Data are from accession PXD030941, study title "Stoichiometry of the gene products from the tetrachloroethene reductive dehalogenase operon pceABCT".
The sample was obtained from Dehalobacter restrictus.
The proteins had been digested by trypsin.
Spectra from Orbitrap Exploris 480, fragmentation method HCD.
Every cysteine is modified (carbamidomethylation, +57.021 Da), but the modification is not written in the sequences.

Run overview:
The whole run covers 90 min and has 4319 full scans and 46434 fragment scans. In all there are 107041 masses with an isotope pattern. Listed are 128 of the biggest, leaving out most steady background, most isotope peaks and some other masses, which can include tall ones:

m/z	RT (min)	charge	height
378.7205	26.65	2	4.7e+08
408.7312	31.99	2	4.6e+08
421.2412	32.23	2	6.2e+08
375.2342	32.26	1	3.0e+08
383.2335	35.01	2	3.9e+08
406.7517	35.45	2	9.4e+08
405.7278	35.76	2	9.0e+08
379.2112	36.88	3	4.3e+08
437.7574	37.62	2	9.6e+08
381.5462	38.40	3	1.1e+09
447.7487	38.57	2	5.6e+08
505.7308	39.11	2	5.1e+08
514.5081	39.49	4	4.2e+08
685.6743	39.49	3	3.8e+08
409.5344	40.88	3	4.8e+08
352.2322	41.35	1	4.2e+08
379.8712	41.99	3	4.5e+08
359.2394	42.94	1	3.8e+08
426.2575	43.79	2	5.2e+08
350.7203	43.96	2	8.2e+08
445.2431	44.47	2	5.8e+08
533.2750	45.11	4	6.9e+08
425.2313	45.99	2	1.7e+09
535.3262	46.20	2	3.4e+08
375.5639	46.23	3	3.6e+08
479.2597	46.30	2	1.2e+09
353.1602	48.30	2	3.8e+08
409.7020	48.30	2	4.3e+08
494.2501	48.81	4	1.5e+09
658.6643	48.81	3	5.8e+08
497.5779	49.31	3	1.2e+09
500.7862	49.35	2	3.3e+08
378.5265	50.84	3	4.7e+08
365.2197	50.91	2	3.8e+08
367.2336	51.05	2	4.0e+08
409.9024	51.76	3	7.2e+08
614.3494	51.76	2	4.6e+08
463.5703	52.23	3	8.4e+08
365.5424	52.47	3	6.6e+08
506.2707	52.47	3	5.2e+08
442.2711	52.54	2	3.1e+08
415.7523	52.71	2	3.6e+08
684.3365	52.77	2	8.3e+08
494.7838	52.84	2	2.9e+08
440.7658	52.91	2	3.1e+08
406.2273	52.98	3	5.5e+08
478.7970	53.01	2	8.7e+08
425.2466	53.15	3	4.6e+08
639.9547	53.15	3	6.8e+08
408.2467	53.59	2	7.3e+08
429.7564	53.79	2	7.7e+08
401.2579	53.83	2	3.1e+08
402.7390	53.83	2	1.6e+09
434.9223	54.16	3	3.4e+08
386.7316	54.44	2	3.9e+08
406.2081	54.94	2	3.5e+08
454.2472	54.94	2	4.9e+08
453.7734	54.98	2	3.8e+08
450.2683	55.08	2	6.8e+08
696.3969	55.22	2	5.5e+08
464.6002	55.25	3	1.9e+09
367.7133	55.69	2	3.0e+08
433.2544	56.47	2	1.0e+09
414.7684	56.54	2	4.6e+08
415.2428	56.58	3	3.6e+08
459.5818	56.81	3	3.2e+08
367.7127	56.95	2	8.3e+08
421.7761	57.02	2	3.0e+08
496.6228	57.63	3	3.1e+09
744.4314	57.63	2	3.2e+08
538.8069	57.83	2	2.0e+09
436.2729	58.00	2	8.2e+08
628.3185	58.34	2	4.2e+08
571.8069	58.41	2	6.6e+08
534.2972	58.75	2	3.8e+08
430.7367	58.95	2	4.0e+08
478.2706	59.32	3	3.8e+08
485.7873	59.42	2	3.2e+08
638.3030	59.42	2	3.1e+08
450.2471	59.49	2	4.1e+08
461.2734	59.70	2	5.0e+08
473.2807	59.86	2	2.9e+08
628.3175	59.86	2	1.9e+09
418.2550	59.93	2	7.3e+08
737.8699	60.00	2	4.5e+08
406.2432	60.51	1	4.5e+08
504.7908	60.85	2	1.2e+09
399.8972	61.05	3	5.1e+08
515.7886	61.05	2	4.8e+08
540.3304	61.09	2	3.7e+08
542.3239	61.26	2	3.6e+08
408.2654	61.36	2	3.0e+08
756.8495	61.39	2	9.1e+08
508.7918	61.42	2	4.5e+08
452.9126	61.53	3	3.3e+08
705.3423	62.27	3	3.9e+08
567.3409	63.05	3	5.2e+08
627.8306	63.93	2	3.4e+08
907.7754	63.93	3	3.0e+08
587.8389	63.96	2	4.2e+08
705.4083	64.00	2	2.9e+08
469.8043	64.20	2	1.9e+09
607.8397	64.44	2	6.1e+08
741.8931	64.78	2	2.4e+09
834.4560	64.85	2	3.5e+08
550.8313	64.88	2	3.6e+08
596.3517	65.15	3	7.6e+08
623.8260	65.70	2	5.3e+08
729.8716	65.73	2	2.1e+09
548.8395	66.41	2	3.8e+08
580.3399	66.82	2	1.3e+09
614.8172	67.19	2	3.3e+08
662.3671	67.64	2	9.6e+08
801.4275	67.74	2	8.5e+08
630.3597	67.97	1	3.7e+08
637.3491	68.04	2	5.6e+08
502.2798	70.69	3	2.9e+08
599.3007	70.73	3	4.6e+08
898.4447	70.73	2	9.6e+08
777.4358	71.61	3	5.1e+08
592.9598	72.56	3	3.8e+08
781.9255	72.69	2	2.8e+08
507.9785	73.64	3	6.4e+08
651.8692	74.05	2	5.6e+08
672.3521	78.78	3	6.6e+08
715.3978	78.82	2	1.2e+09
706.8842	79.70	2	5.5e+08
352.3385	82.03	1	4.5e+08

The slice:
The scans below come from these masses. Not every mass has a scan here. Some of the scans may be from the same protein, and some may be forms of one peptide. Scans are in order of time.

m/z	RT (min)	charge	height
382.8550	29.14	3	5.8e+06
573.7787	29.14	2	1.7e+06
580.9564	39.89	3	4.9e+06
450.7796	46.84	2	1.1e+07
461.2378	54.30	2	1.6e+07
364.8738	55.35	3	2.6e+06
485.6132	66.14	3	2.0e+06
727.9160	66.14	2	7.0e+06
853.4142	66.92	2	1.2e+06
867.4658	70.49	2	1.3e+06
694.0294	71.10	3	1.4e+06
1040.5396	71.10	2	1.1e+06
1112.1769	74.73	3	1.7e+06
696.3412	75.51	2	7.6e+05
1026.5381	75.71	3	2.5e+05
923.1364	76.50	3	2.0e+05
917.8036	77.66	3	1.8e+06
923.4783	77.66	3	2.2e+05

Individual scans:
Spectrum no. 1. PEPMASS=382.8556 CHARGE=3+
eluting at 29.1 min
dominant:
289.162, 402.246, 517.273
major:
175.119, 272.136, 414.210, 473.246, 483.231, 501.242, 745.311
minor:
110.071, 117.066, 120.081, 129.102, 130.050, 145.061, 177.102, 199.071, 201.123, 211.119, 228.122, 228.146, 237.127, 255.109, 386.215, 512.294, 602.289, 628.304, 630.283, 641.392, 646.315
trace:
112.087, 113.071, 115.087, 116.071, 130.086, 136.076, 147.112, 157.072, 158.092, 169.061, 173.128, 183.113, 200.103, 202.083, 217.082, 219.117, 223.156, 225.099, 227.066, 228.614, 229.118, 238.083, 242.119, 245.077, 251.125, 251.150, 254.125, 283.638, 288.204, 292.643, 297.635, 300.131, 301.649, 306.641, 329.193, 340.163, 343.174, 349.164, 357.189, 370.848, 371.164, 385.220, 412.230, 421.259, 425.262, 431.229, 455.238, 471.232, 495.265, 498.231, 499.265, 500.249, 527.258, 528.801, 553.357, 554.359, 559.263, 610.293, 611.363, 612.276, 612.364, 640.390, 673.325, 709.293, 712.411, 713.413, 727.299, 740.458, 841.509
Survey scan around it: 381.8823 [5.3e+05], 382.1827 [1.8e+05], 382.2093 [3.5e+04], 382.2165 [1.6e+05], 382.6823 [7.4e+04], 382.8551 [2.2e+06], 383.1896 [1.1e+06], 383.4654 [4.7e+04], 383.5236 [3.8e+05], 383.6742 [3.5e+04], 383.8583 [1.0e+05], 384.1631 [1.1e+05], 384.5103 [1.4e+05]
Peaks accounted for:
y1 175.119
y2 289.162
y3 402.246
y4 517.273
y5 646.315
b2 228.146
b3 357.189
b4 414.210
b5 501.242
b5(2+) 251.125
b6 630.283
b7 745.311
y1-NH3 158.092
y2-NH3 272.136
y3-NH3 385.220
y4-H2O 499.265
y4-NH3 500.249
y5-H2O 628.304
b2-NH3 211.119
b3-NH3 340.163
b5-H2O 483.231
b5-H2O(2+) 242.119
b6-H2O 612.276
b6-H2O(2+) 306.641
b7-H2O 727.299
a3 329.193
a4 386.215
a5 473.246
a6 602.289
internal GS-CO 117.066
internal GS 145.061
internal SE-H2O 199.071
internal DL-CO 201.123
internal SE 217.082
internal ED-H2O 227.066
internal DL 229.118
internal ED 245.077
internal REG 343.174
immonium R-NH3 112.087
Top candidate: AREGSEDLNR (confident)
Likely interfering peptide: KSGGTTVSHLR (3+), giving y2 288.204, y3 425.262, y4 512.294, y5 611.363, y6 712.411

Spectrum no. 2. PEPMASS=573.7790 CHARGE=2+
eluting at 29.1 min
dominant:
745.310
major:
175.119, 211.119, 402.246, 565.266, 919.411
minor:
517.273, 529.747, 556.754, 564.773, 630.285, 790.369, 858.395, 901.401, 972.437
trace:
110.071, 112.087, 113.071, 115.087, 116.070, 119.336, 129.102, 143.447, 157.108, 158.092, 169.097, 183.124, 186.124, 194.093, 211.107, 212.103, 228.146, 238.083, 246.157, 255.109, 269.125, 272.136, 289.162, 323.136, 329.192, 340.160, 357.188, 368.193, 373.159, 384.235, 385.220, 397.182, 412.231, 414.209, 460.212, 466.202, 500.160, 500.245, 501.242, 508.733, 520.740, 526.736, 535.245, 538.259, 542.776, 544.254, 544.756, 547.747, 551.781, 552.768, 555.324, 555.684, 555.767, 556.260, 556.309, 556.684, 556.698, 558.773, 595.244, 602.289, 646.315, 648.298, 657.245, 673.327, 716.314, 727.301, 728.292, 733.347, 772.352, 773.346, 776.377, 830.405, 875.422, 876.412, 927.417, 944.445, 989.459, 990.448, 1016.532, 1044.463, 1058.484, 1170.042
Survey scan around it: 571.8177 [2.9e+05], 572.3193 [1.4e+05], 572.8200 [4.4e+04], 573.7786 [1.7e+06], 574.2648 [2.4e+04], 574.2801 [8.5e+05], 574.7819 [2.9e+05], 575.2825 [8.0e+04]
Same neutral mass as scan 1, in a different charge state and at about the same time. Shared peaks include that scan's b5, b6, b7, y1, y2, y3, y4 and y5.
Peaks accounted for:
y1 175.119
y2 289.162
y3 402.246
y4 517.273
y5 646.315
y6 733.347
y7 790.369
y8 919.411
y8(2+) 460.212
y9(2+) 538.259
b2 228.146
b3 357.188
b4 414.209
b5 501.242
b6 630.285
b7 745.310
b7(2+) 373.159
b8 858.395
b9 972.437
y1-H2O 157.108
y1-NH3 158.092
y2-NH3 272.136
y3-H2O 384.235
y3-NH3 385.220
y4-NH3 500.245
y6-NH3 716.314
y7-H2O 772.352
y7-NH3 773.346
y8-H2O 901.401
y9-NH3 1058.484
y9-NH3(2+) 529.747
b2-NH3 211.119
b3-NH3 340.160
b4-NH3 397.182
b7-H2O 727.301
b7-NH3 728.292
a3 329.192
a6 602.289
a8 830.405
a9 944.445
precursor-H2O(2+) 564.773
precursor-NH3(2+) 565.266
immonium R-NH3 112.087
Top candidate: AREGSEDLNR (confident)

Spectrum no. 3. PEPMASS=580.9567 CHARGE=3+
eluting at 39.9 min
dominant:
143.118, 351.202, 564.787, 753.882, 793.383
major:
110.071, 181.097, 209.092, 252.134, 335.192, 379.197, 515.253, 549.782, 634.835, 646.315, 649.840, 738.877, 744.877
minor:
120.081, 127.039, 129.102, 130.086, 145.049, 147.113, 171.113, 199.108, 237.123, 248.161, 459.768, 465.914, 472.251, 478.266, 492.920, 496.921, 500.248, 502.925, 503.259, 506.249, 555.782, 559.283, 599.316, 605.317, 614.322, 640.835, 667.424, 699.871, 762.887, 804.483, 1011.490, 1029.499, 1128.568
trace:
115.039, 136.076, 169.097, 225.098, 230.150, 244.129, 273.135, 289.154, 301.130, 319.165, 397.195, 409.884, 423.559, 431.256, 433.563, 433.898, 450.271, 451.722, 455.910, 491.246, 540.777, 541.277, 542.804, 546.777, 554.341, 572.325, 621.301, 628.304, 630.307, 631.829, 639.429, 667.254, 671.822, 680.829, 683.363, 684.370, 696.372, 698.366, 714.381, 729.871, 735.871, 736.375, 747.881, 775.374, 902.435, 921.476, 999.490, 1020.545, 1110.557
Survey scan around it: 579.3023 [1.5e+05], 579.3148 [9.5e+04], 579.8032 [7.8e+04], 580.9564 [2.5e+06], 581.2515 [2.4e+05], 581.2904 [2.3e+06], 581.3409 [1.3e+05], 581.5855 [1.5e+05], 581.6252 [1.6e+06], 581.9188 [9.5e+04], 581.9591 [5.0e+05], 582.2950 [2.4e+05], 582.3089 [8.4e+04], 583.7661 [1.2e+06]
Peaks accounted for: no ion series assigned
Top candidate: unidentified

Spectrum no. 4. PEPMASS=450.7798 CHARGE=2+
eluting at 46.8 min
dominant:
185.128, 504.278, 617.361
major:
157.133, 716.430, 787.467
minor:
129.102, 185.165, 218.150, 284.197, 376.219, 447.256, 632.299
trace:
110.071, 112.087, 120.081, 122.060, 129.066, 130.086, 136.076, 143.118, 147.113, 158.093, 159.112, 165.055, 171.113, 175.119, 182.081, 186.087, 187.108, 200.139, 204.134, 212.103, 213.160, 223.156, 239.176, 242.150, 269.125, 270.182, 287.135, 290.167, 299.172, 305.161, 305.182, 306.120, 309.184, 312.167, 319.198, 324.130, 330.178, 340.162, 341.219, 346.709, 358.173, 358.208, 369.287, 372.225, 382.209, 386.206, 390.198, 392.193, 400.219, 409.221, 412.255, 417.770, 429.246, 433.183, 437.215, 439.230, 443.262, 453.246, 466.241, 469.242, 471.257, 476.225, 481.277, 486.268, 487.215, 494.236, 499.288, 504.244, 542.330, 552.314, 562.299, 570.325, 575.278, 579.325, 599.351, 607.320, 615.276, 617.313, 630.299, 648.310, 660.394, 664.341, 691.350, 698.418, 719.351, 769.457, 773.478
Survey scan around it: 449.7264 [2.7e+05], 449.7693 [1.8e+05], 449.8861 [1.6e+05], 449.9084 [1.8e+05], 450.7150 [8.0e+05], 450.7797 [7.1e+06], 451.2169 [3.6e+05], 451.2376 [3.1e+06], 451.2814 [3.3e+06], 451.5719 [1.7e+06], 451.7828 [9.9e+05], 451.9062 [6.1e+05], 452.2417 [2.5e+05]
Peaks accounted for:
y1 147.113
y2 218.150
y3 319.198
y4 376.219
y5 447.256
y6 504.278
y7 617.361
y7(2+) 309.184
y8 716.430
y9 787.467
b2 185.128
b3 284.197
y1-H2O 129.102
y1-NH3 130.086
y2-H2O 200.139
y4-H2O 358.208
y5-H2O 429.246
y6-H2O 486.268
y7-H2O 599.351
y8-H2O 698.418
y9-H2O 769.457
a2 157.133
internal GA 129.066
internal AV-CO 143.118
internal AV 171.113
internal VI-CO 185.165
internal GAG 186.087
internal VI 213.160
internal IGA 242.150
internal VIG 270.182
internal GAGT 287.135
internal IGAG 299.172
internal AVIG 341.219
Top candidate: IAVIGAGTAK (confident)

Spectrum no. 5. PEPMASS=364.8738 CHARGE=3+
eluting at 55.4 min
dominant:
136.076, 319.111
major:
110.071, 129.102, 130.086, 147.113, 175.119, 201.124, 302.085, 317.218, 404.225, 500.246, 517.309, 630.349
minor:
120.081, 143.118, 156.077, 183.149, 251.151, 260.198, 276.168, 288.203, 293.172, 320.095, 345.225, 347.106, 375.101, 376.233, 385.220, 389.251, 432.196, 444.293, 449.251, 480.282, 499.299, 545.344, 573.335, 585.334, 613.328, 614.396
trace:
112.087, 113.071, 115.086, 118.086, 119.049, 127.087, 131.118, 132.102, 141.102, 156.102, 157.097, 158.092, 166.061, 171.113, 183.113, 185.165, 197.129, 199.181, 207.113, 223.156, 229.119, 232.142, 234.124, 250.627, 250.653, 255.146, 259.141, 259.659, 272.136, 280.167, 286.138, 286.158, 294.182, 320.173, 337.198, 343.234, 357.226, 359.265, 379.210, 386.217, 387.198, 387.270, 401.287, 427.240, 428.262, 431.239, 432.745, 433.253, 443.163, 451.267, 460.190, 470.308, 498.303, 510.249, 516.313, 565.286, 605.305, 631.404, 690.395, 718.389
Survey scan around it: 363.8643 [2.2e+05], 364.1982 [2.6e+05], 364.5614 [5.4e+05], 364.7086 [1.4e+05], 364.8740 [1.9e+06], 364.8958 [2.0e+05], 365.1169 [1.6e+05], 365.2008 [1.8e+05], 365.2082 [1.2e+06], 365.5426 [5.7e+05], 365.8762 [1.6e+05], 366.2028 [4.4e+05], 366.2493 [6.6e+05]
Peaks accounted for:
y1 147.113
y2 260.198
y3 317.218
y4 480.282
b2 229.119
b3 385.220
b4 500.246
b4(2+) 250.627
b5 613.328
y1-H2O 129.102
y1-NH3 130.086
a2 201.124
a3 357.226
a5 585.334
internal IRDL 498.303
immonium R-NH3 112.087
immonium Y 136.076
Top candidate: DIRDLYGIK (confident)

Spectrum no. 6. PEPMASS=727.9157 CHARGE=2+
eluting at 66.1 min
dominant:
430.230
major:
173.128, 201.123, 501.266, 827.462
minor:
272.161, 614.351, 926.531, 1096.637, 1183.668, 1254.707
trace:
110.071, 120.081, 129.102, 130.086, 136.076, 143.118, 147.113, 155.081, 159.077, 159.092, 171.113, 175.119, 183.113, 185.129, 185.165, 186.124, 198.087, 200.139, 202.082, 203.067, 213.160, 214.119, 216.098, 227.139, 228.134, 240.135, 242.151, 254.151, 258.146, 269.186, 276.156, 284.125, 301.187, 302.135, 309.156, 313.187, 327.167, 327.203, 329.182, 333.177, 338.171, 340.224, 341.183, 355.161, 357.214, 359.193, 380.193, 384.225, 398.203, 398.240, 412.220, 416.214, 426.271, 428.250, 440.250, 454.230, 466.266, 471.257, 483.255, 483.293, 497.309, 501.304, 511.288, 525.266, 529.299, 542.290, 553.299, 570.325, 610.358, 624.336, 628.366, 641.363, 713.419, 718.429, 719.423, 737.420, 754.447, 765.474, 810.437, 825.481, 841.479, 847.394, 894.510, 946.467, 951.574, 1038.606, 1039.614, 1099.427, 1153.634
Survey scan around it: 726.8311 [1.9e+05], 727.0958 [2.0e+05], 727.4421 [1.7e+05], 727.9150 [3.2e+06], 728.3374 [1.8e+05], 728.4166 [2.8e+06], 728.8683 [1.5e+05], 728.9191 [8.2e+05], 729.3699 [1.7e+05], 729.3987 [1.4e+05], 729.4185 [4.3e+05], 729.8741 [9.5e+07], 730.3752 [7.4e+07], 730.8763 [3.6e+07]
Peaks accounted for:
y1 147.113
y2 276.156
y3 333.177
y4 430.230
y5 501.266
y6 614.351
y7 713.419
y7(2+) 357.214
y8 827.462
y9 926.531
y10 1039.614
y11 1096.637
y12 1183.668
y13 1254.707
b2 201.123
b3 272.161
b4 359.193
b5 416.214
b6 529.299
b7 628.366
b9 841.479
y1-H2O 129.102
y1-NH3 130.086
y2-H2O 258.146
y4-H2O 412.220
y5-H2O 483.255
y8-NH3 810.437
b2-H2O 183.113
b3-H2O 254.151
b4-H2O 341.183
b5-H2O 398.203
b6-H2O 511.288
b7-H2O 610.358
a2 173.128
a6 501.304
internal GL-CO 143.118
internal PG 155.081
internal AS 159.077
internal GL 171.113
internal LA 185.129
internal LV-CO 185.165
internal VN-CO 186.124
internal ASG-H2O 198.087
internal LV 213.160
internal VN 214.119
internal ASG 216.098
internal PGE 284.125
internal VNV 313.187
internal LVN 327.203
internal LASG 329.182
internal APGE 355.161
internal GLVN 384.225
internal NVLA 398.240
internal LVNV 426.271
Top candidate: SLASGLVNVLAPGEK (confident)

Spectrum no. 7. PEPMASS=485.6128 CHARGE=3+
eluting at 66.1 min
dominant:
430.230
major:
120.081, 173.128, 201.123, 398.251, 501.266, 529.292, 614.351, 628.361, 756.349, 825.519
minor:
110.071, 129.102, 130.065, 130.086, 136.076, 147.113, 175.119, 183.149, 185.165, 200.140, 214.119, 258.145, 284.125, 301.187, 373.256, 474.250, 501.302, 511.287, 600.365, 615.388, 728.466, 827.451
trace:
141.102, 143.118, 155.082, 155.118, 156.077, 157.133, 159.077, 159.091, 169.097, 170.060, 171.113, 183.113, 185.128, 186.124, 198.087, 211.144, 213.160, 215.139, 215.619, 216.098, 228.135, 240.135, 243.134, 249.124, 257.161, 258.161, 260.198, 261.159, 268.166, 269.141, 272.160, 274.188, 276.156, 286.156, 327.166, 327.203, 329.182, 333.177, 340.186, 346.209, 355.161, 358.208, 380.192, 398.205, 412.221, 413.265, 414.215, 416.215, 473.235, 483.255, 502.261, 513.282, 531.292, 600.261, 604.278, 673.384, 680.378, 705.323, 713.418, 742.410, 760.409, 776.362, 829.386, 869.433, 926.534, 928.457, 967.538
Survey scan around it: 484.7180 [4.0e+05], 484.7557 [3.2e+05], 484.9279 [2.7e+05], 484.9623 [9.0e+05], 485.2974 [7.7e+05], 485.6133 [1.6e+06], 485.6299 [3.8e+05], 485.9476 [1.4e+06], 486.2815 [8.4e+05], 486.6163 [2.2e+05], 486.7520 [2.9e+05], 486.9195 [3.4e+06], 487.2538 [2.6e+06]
Same neutral mass as scan 6, at another charge and at about the same time. Shared peaks include that scan's y1, y2, y3, y4, y5, y6, y7 and y9.
Peaks accounted for:
y1 147.113
y2 276.156
y3 333.177
y4 430.230
y4(2+) 215.619
y5 501.266
y6 614.351
y7 713.418
y9 926.534
b2 201.123
b3 272.160
b5 416.215
b6 529.292
b7 628.361
b8 742.410
y1-H2O 129.102
y1-NH3 130.086
y2-H2O 258.145
y4-H2O 412.221
y5-H2O 483.255
b2-H2O 183.113
b5-H2O 398.205
b6-H2O 511.287
a2 173.128
a6 501.302
internal AP-CO 141.102
internal GL-CO 143.118
internal PG 155.082
internal LA-CO 157.133
internal AS 159.077
internal AP 169.097
internal GL 171.113
internal LA 185.128
internal LV-CO 185.165
internal VN-CO 186.124
internal ASG-H2O 198.087
internal LV 213.160
internal VN 214.119
internal ASG 216.098
internal PGE 284.125
internal LVN 327.203
internal LASG 329.182
internal APGE 355.161
Top candidate: SLASGLVNVLAPGEK (confident)

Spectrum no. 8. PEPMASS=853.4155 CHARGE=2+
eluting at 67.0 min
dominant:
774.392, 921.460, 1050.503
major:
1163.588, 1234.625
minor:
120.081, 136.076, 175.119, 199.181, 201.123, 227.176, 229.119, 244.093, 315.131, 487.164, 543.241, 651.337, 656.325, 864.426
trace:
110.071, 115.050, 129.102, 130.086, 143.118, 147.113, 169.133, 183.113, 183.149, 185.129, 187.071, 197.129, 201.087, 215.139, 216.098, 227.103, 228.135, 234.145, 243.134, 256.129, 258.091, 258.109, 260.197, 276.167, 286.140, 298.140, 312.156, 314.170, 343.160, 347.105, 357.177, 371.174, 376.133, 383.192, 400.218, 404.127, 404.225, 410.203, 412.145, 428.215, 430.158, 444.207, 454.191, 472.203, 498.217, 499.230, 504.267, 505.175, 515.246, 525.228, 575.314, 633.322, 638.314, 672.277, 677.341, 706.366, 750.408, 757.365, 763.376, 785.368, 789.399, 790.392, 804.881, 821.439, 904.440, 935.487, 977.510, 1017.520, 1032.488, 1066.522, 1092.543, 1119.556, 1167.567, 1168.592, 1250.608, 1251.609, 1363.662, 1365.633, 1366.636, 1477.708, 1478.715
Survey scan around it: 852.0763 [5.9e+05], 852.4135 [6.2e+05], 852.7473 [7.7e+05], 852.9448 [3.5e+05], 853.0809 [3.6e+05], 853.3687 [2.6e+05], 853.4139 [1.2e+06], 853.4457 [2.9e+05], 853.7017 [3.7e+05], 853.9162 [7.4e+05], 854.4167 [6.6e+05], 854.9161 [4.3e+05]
Peaks accounted for:
y1 175.119
y2 276.167
y3 404.225
y5 677.341
y6 774.392
y7 921.460
y8 1050.503
y9 1163.588
y10 1234.625
y11 1363.662
y13 1477.708
b2 229.119
b3 286.140
b4 343.160
b5 472.203
b6 543.241
b7 656.325
b8 785.368
y6-NH3 757.365
y7-NH3 904.440
y8-H2O 1032.488
b5-H2O 454.191
b6-H2O 525.228
b7-H2O 638.314
a2 201.123
a5 444.207
a6 515.246
internal GG 115.050
internal AL 185.129
internal GE 187.071
internal EA 201.087
internal LE-CO 215.139
internal LGG 228.135
internal LE 243.134
internal GGE 244.093
internal PC 258.091
internal GEA 258.109
internal EAL 314.170
internal GGEA 315.131
internal LGGE 357.177
internal PCI 371.174
internal PCIQ 499.230
immonium F 120.081
y13 13C 1478.715
Top candidate: DLGGEALEFPCIQTR (confident)

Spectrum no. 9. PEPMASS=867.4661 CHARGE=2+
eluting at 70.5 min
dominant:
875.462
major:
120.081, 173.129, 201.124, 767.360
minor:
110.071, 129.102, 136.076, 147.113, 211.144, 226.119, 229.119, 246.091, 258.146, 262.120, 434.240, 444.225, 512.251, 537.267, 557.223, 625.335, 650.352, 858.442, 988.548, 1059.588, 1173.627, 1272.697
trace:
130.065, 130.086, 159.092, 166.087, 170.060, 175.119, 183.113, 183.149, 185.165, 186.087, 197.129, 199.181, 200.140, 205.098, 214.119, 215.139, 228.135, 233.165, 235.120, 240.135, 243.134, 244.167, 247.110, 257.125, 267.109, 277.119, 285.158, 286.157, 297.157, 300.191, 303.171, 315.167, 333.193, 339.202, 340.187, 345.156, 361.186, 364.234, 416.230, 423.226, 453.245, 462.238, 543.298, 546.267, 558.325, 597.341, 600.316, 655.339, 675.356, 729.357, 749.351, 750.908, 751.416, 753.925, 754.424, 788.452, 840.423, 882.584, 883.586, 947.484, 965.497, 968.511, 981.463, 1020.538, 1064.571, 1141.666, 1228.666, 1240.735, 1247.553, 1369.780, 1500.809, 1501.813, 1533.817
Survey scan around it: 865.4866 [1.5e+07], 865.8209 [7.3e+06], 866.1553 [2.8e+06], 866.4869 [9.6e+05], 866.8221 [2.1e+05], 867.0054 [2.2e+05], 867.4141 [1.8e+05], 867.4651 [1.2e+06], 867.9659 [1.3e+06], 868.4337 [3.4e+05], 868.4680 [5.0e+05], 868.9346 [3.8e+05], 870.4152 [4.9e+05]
Peaks accounted for:
y1 147.113
y3 423.226
y4 537.267
y5 650.352
y7 875.462
y8 988.548
y9 1059.588
y10 1173.627
y11 1272.697
y14 1533.817
b2 201.124
b3 258.146
b4 315.167
b5 462.238
b7 675.356
y1-H2O 129.102
y1-NH3 130.086
y7-NH3 858.442
b2-H2O 183.113
b3-H2O 240.135
b4-H2O 297.157
b5-H2O 444.225
b6-H2O 543.298
b8-NH3 729.357
a2 173.129
a5 434.240
internal LP-CO 183.149
internal NA 186.087
internal LN-CO 200.140
internal GF 205.098
internal LP 211.144
internal VN 214.119
internal PQ 226.119
internal LN 228.135
internal NF 262.120
internal FE 277.119
internal VNA 285.158
internal LPQ 339.202
internal FVN 361.186
internal PQLN 453.245
internal PQLNF 600.316
immonium F 120.081
Top candidate: TVGGFVNALPQLNFEK (confident)

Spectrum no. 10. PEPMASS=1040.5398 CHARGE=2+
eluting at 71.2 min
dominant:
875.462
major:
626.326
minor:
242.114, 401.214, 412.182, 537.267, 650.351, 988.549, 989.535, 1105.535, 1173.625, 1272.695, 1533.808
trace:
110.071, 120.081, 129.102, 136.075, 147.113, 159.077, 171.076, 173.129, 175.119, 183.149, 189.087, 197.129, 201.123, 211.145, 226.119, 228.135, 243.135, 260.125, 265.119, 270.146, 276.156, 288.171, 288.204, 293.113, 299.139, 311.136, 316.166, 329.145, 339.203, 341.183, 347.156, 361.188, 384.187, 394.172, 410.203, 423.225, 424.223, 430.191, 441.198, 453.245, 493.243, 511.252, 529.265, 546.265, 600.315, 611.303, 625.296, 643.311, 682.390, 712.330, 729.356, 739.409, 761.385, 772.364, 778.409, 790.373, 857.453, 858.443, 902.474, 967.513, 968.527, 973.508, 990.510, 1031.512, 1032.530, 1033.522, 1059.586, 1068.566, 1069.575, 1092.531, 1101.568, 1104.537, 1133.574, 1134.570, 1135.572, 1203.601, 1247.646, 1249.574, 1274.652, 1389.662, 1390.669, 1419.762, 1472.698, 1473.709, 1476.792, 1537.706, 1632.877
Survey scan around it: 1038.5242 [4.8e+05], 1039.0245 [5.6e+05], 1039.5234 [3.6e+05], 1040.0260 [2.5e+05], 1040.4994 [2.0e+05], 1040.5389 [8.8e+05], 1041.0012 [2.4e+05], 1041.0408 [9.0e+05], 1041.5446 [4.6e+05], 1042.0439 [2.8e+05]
Compared with scan 9, the neutral mass is about 346.15 Da heavier. Recurring here: that scan's y4, y5, y7, y8, y9, y10, y11 and y14.
Peaks accounted for:
y1 147.113
y2 276.156
y3 423.225
y4 537.267
y5 650.351
y6 778.409
y7 875.462
y8 988.549
y9 1059.586
y10 1173.625
y11 1272.695
y12 1419.762
y13 1476.792
y14 1533.808
y15 1632.877
b2 189.087
b3 260.125
b4 347.156
b12 1092.531
y1-H2O 129.102
y6-NH3 761.385
y7-H2O 857.453
y7-NH3 858.443
y17-NH3(2+) 902.474
b2-H2O 171.076
b3-H2O 242.114
b4-H2O 329.145
b5-H2O 430.191
b6-H2O 529.265
b8-H2O 643.311
b9-H2O 790.373
internal SA 159.077
internal TV-CO 173.129
internal LP-CO 183.149
internal TV 201.123
internal LP 211.145
internal PQ 226.119
internal LN 228.135
internal LPQ 339.203
internal FVN 361.188
internal PQLN 453.245
internal PQLNF 600.315
internal PQLNFE 729.356
immonium F 120.081
Top candidate: TSASTVGGFVNALPQLNFEK (confident)

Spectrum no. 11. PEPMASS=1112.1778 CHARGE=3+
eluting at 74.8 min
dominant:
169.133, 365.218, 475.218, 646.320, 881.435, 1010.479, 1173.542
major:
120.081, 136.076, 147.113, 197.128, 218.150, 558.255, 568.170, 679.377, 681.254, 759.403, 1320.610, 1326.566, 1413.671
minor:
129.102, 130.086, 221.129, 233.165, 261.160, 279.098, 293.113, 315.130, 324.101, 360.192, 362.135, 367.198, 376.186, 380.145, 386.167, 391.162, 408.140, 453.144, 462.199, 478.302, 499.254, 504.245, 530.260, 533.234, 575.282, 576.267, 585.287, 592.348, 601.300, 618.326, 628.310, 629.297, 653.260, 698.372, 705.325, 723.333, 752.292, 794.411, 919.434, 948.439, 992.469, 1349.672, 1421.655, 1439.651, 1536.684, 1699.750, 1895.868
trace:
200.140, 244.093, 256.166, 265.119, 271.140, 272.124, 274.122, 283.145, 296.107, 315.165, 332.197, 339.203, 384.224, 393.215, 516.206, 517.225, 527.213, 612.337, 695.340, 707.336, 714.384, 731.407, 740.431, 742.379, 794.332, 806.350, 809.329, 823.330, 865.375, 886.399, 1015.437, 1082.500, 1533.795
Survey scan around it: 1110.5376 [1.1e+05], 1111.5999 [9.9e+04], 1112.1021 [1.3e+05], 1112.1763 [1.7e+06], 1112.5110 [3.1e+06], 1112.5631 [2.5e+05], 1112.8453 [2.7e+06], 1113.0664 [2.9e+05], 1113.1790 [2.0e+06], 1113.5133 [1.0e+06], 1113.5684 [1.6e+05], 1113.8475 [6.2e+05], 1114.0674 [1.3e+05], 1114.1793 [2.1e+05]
Peaks accounted for:
y1 147.113
y2 218.150
y3 365.218
y4 478.302
y5 592.348
y6 679.377
y7 794.411
y8 881.435
y9 1010.479
y10 1173.542
y11 1320.610
y12 1421.655
y14 1699.750
y16 1895.868
y16(2+) 948.439
b2 261.160
b3 376.186
b4 504.245
b5 575.282
b6 646.320
b7 759.403
b8 919.434
b9 1082.500
b11 1326.566
b12 1439.651
y1-H2O 129.102
y1-NH3 130.086
y2-H2O 200.140
y9-H2O 992.469
b5-NH3 558.255
b6-H2O 628.310
b6-NH3 629.297
b7-NH3 742.379
a2 233.165
a6 618.326
a7 731.407
internal PV-CO 169.133
internal PV 197.128
internal DQ 244.093
internal AAI 256.166
internal YE-CO 265.119
internal QAA 271.140
internal IC 274.122
internal YD 279.098
internal YE 293.113
internal CY-CO 296.107
internal DQA 315.130
internal SNI 315.165
internal CY 324.101
internal IFA 332.197
internal PVY 360.192
internal YDT-H2O 362.135
internal YDT 380.145
internal QAAI 384.224
internal DQAA 386.167
internal FDQ 391.162
internal YED 408.140
internal CYE 453.144
internal FDQA 462.199
internal PVYD 475.218
internal YDTF 527.213
internal CYED 568.170
internal PVYDT 576.267
internal PVYDTF 723.333
immonium F 120.081
immonium Y 136.076
Top candidate: IFDQAAICYEDIPVYDTFYESDSNIFAK (confident)
Likely interfering peptide: EAALAELLPM(ox)QEGDFYGILK (2+), giving b3 272.124, b6 585.287, b7 698.372, y6 740.431, y12 1413.671

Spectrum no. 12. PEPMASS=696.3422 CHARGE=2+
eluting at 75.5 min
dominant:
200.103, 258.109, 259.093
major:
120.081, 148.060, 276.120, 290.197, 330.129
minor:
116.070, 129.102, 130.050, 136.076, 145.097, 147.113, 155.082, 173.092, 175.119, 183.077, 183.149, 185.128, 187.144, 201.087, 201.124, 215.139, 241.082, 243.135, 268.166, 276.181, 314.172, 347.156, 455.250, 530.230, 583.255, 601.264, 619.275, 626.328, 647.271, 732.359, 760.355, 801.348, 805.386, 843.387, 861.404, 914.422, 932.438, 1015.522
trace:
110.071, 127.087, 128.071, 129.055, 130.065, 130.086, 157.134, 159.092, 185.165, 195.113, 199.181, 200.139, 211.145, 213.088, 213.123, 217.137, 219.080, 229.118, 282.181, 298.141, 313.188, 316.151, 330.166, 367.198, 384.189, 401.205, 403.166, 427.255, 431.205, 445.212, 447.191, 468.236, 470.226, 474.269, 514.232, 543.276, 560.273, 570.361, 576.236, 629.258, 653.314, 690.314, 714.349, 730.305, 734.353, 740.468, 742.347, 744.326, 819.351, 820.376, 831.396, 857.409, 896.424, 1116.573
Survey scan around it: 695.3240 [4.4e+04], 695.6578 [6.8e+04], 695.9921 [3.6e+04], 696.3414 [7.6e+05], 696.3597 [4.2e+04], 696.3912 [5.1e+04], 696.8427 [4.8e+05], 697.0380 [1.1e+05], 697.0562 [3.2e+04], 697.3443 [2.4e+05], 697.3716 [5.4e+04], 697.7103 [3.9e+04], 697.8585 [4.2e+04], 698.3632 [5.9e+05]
Peaks accounted for:
y1 148.060
y2 276.120
y3 347.156
b2 173.092
b4 401.205
b6 619.275
b7 732.359
b8 861.404
b9 932.438
b11 1116.573
y1-H2O 130.050
y2-H2O 258.109
y2-NH3 259.093
y3-NH3 330.129
b2-H2O 155.082
b3-H2O 268.166
b5-H2O 470.226
b6-H2O 601.264
b7-H2O 714.349
b8-H2O 843.387
b9-H2O 914.422
a2 145.097
internal LDS-H2O 298.141
internal IAQ 313.188
internal IEA 314.172
internal LDS 316.151
internal TLD 330.166
internal IEAI 427.255
internal MIEA 445.212
internal LDSM 447.191
Top candidate: ATLDSMIEAIAQE (confident)

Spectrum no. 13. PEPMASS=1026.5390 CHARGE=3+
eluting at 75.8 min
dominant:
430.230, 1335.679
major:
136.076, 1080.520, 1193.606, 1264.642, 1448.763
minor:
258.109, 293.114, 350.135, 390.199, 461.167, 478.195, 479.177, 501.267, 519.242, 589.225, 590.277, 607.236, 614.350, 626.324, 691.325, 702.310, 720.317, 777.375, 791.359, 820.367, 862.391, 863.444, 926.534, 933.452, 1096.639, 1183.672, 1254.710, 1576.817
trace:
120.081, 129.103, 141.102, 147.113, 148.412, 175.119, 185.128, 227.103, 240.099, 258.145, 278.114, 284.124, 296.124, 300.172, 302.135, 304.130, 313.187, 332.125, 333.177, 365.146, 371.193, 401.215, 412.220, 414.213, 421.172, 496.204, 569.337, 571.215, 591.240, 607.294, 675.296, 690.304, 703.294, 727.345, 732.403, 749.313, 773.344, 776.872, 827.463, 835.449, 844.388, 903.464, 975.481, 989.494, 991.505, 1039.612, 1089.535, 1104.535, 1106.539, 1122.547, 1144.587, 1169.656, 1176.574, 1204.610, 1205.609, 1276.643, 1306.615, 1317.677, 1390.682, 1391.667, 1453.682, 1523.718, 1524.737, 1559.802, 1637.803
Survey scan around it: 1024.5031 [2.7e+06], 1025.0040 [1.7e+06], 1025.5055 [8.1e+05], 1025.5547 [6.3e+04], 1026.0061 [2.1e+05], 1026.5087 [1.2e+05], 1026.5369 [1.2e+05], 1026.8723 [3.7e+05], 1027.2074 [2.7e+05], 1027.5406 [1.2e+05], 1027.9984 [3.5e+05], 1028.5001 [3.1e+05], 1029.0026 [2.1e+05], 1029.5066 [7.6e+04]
Against scan 6, the neutral mass is about 1622.78 Da heavier. The peaks in common include scan 6's y5, y6, y8, y9, y10, y11, y12 and y13.
Peaks accounted for:
y1 147.113
y3 333.177
y4 430.230
y5 501.267
y6 614.350
y8 827.463
y9 926.534
y10 1039.612
y11 1096.639
y12 1183.672
y13 1254.710
b5 569.337
b6 732.403
b7 863.444
b9 1089.535
b10 1176.574
b12 1453.682
b12(2+) 727.345
b13(2+) 776.872
b18(2+) 991.505
y1-H2O 129.103
y2-H2O 258.145
y4-H2O 412.220
b16-H2O(2+) 903.464
a7 835.449
internal PGE 284.124
internal VNV 313.187
internal SYN 365.146
internal PESYN 591.240
immonium Y 136.076
b13(2+) 13C 777.375
Top candidate: GIRIEYMPESYNVASLASGLVNVLAPGEK (confident)

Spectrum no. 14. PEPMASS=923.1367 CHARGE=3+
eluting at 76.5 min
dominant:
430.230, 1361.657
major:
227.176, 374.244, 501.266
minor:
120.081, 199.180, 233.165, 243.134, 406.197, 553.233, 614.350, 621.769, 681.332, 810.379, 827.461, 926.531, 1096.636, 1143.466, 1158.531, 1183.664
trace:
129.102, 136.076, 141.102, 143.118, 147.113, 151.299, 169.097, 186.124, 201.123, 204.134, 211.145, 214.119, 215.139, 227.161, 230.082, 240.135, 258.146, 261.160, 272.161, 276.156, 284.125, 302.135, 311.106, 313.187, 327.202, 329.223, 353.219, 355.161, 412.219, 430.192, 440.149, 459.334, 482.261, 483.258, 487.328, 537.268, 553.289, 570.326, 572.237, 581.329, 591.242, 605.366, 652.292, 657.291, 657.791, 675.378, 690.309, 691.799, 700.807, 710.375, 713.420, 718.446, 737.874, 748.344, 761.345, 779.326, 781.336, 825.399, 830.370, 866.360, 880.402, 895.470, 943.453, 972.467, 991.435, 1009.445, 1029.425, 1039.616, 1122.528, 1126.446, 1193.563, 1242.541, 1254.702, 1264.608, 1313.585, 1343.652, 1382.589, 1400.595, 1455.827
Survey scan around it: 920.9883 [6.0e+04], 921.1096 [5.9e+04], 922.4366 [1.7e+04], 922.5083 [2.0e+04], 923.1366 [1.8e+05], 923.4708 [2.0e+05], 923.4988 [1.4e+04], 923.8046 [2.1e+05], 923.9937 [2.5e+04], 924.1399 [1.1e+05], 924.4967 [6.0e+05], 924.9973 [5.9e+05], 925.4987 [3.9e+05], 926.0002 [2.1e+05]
Relative to scan 13, this peptide measures about 310.21 Da lighter. Shared peaks include that scan's y5, y6, y8, y9, y10, y11, y12 and y13. Moved by the same mass: that scan's b7 to 553.233 (b4 here), b9 to 779.326 (b6 here), b10 to 866.360 (b7 here), b12 to 1143.466 (b9 here).
Peaks accounted for:
y1 147.113
y2 276.156
y4 430.230
y5 501.266
y6 614.350
y7 713.420
y8 827.461
y9 926.531
y10 1039.616
y11 1096.636
y12 1183.664
y13 1254.702
b2 243.134
b3 406.197
b4 553.233
b6 779.326
b7 866.360
b8 1029.425
b9 1143.466
b10 1242.541
b12 1400.595
y1-H2O 129.102
y2-H2O 258.146
y4-H2O 412.219
y5-H2O 483.258
b9-NH3 1126.446
b12-H2O 1382.589
a2 215.139
internal ASL 272.161
internal PGE 284.125
internal VNV 313.187
internal LVN 327.202
internal APGE 355.161
internal EYM(ox) 440.149
internal PESYN 591.242
internal PESYNV 690.309
immonium Y 136.076
Top candidate: IEYM(ox)PESYNVASLASGLVNVLAPGEK (confident)

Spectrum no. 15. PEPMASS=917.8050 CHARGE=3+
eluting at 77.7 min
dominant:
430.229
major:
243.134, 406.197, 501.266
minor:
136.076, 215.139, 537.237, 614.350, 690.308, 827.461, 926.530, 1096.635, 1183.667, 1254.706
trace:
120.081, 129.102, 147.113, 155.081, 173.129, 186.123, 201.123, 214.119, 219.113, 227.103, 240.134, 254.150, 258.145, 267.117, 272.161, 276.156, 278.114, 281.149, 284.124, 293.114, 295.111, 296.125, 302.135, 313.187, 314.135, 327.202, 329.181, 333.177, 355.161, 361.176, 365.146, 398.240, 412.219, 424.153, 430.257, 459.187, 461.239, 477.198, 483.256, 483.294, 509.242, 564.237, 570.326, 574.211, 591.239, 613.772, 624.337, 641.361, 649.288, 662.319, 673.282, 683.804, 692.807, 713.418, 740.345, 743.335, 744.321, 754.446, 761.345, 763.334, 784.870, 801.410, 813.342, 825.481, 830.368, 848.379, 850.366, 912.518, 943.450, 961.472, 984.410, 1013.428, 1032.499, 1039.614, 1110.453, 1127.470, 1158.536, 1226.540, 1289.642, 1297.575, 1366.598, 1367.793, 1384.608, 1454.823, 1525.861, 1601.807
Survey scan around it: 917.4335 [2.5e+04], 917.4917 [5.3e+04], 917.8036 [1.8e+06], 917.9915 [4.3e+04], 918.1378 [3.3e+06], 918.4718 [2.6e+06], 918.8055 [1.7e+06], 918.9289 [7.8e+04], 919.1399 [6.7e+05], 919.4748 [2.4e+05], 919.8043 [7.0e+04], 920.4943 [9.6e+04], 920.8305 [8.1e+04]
Relative to scan 14, the neutral mass is about 16.00 Da lighter. Recurring here: that scan's y6, y7, y8, y9, y10, y11, y12 and y13. Shifted by that mass: that scan's b4 to 537.237, b6 to 763.334, b7 to 850.366, b8 to 1013.428, b9 to 1127.470.
Peaks accounted for:
y1 147.113
y2 276.156
y3 333.177
y4 430.229
y5 501.266
y6 614.350
y7 713.418
y8 827.461
y9 926.530
y10 1039.614
y11 1096.635
y12 1183.667
y13 1254.706
y14 1367.793
y15 1454.823
y16 1525.861
b2 243.134
b3 406.197
b4 537.237
b6 763.334
b7 850.366
b8 1013.428
b9 1127.470
b10 1226.540
b11 1297.575
b12 1384.608
y1-H2O 129.102
y2-H2O 258.145
y4-H2O 412.219
y5-H2O 483.256
b9-NH3 1110.453
b12-H2O 1366.598
a2 215.139
a4 509.242
internal PG 155.081
internal SL-CO 173.129
internal NV-CO 186.123
internal SL 201.123
internal NV 214.119
internal PE 227.103
internal ASL-H2O 254.150
internal YM-CO 267.117
internal ASL 272.161
internal YN 278.114
internal PGE 284.124
internal EY 293.114
internal YM 295.111
internal PES-H2O 296.125
internal VNV 313.187
internal PES 314.135
internal LVN 327.202
internal LASG 329.181
internal APGE 355.161
internal SYN 365.146
internal NVLA 398.240
internal EYM 424.153
internal PESY 477.198
internal PESYN 591.239
internal PESYNV 690.308
immonium Y 136.076
Top candidate: IEYMPESYNVASLASGLVNVLAPGEK (confident)

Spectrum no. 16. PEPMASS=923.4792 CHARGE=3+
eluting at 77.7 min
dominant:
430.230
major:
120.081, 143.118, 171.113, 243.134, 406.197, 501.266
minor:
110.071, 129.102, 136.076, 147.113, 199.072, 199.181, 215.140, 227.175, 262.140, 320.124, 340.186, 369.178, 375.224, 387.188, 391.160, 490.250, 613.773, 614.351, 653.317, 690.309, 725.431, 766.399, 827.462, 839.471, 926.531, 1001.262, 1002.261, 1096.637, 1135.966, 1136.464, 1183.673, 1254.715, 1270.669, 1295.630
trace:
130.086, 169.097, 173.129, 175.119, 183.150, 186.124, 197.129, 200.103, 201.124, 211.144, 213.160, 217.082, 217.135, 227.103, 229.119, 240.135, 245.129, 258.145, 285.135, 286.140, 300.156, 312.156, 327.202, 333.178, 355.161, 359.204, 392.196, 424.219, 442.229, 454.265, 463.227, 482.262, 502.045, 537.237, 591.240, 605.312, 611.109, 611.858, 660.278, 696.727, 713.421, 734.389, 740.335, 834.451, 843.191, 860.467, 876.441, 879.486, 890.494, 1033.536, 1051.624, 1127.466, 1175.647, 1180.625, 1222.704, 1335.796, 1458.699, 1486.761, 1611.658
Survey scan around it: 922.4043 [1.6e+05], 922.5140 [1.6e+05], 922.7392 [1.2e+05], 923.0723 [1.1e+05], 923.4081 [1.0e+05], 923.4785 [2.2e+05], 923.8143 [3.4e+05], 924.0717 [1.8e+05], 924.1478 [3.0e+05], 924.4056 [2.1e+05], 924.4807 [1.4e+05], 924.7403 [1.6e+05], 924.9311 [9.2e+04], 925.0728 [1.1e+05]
Peaks accounted for:
y1 147.113
y3 333.178
y4 430.230
y5 501.266
y6 614.351
y7 713.421
y8 827.462
y9 926.531
y11 1096.637
y12 1183.673
y13 1254.715
b2 243.134
b3 406.197
y1-H2O 129.102
y1-NH3 130.086
y2-H2O 258.145
a2 215.140
internal LVN 327.202
internal APGE 355.161
internal PESYN 591.240
internal PESYNV 690.309
immonium Y 136.076
Top candidate: IEYM(ox)PESYNVASLASGLVNVLAPGEK with an M+1 precursor (tentative) / IEYMP(ox)ESYNVASLASGLVNVLAPGEK with an M+1 precursor (doubtful) / IEYM(ox)PESYN(deam)VASLASGLVNVLAPGEK (doubtful)

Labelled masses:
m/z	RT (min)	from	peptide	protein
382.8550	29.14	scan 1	AREGSEDLNR	cobA
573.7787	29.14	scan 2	AREGSEDLNR	cobA
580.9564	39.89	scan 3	unknown	-
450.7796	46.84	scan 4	IAVIGAGTAK	cobA
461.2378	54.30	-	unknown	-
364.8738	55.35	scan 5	DIRDLYGIK	cobA
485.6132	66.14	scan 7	SLASGLVNVLAPGEK	cobA
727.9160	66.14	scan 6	SLASGLVNVLAPGEK	cobA
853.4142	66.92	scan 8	DLGGEALEFPCIQTR	cobA
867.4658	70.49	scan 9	TVGGFVNALPQLNFEK	cobA
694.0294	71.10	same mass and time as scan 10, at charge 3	TSASTVGGFVNALPQLNFEK	cobA
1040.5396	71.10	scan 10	TSASTVGGFVNALPQLNFEK	cobA
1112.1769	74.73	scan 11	IFDQAAICYEDIPVYDTFYESDSNIFAK	cobA
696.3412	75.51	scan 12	ATLDSMIEAIAQE	cobA
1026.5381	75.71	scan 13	GIRIEYMPESYNVASLASGLVNVLAPGEK	cobA
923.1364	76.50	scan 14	IEYM(ox)PESYNVASLASGLVNVLAPGEK	cobA
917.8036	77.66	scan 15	IEYMPESYNVASLASGLVNVLAPGEK	cobA
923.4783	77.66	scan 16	IEYM(ox)PESYNVASLASGLVNVLAPGEK with an M+1 precursor (modification uncertain)	cobA

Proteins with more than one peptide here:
- Scans 1, 2, 4, 5, 6, 7, 8, 9, 10, 11, 12, 13, 14, 15 and 16: 11 peptides of uroporphyrinogen-III C-methyltransferase (cobA, A0A857DLD4). These scans cover residues 277-291, 333-351, 357-385, 391-428, 442-461 and 488-500 of its 500 residues.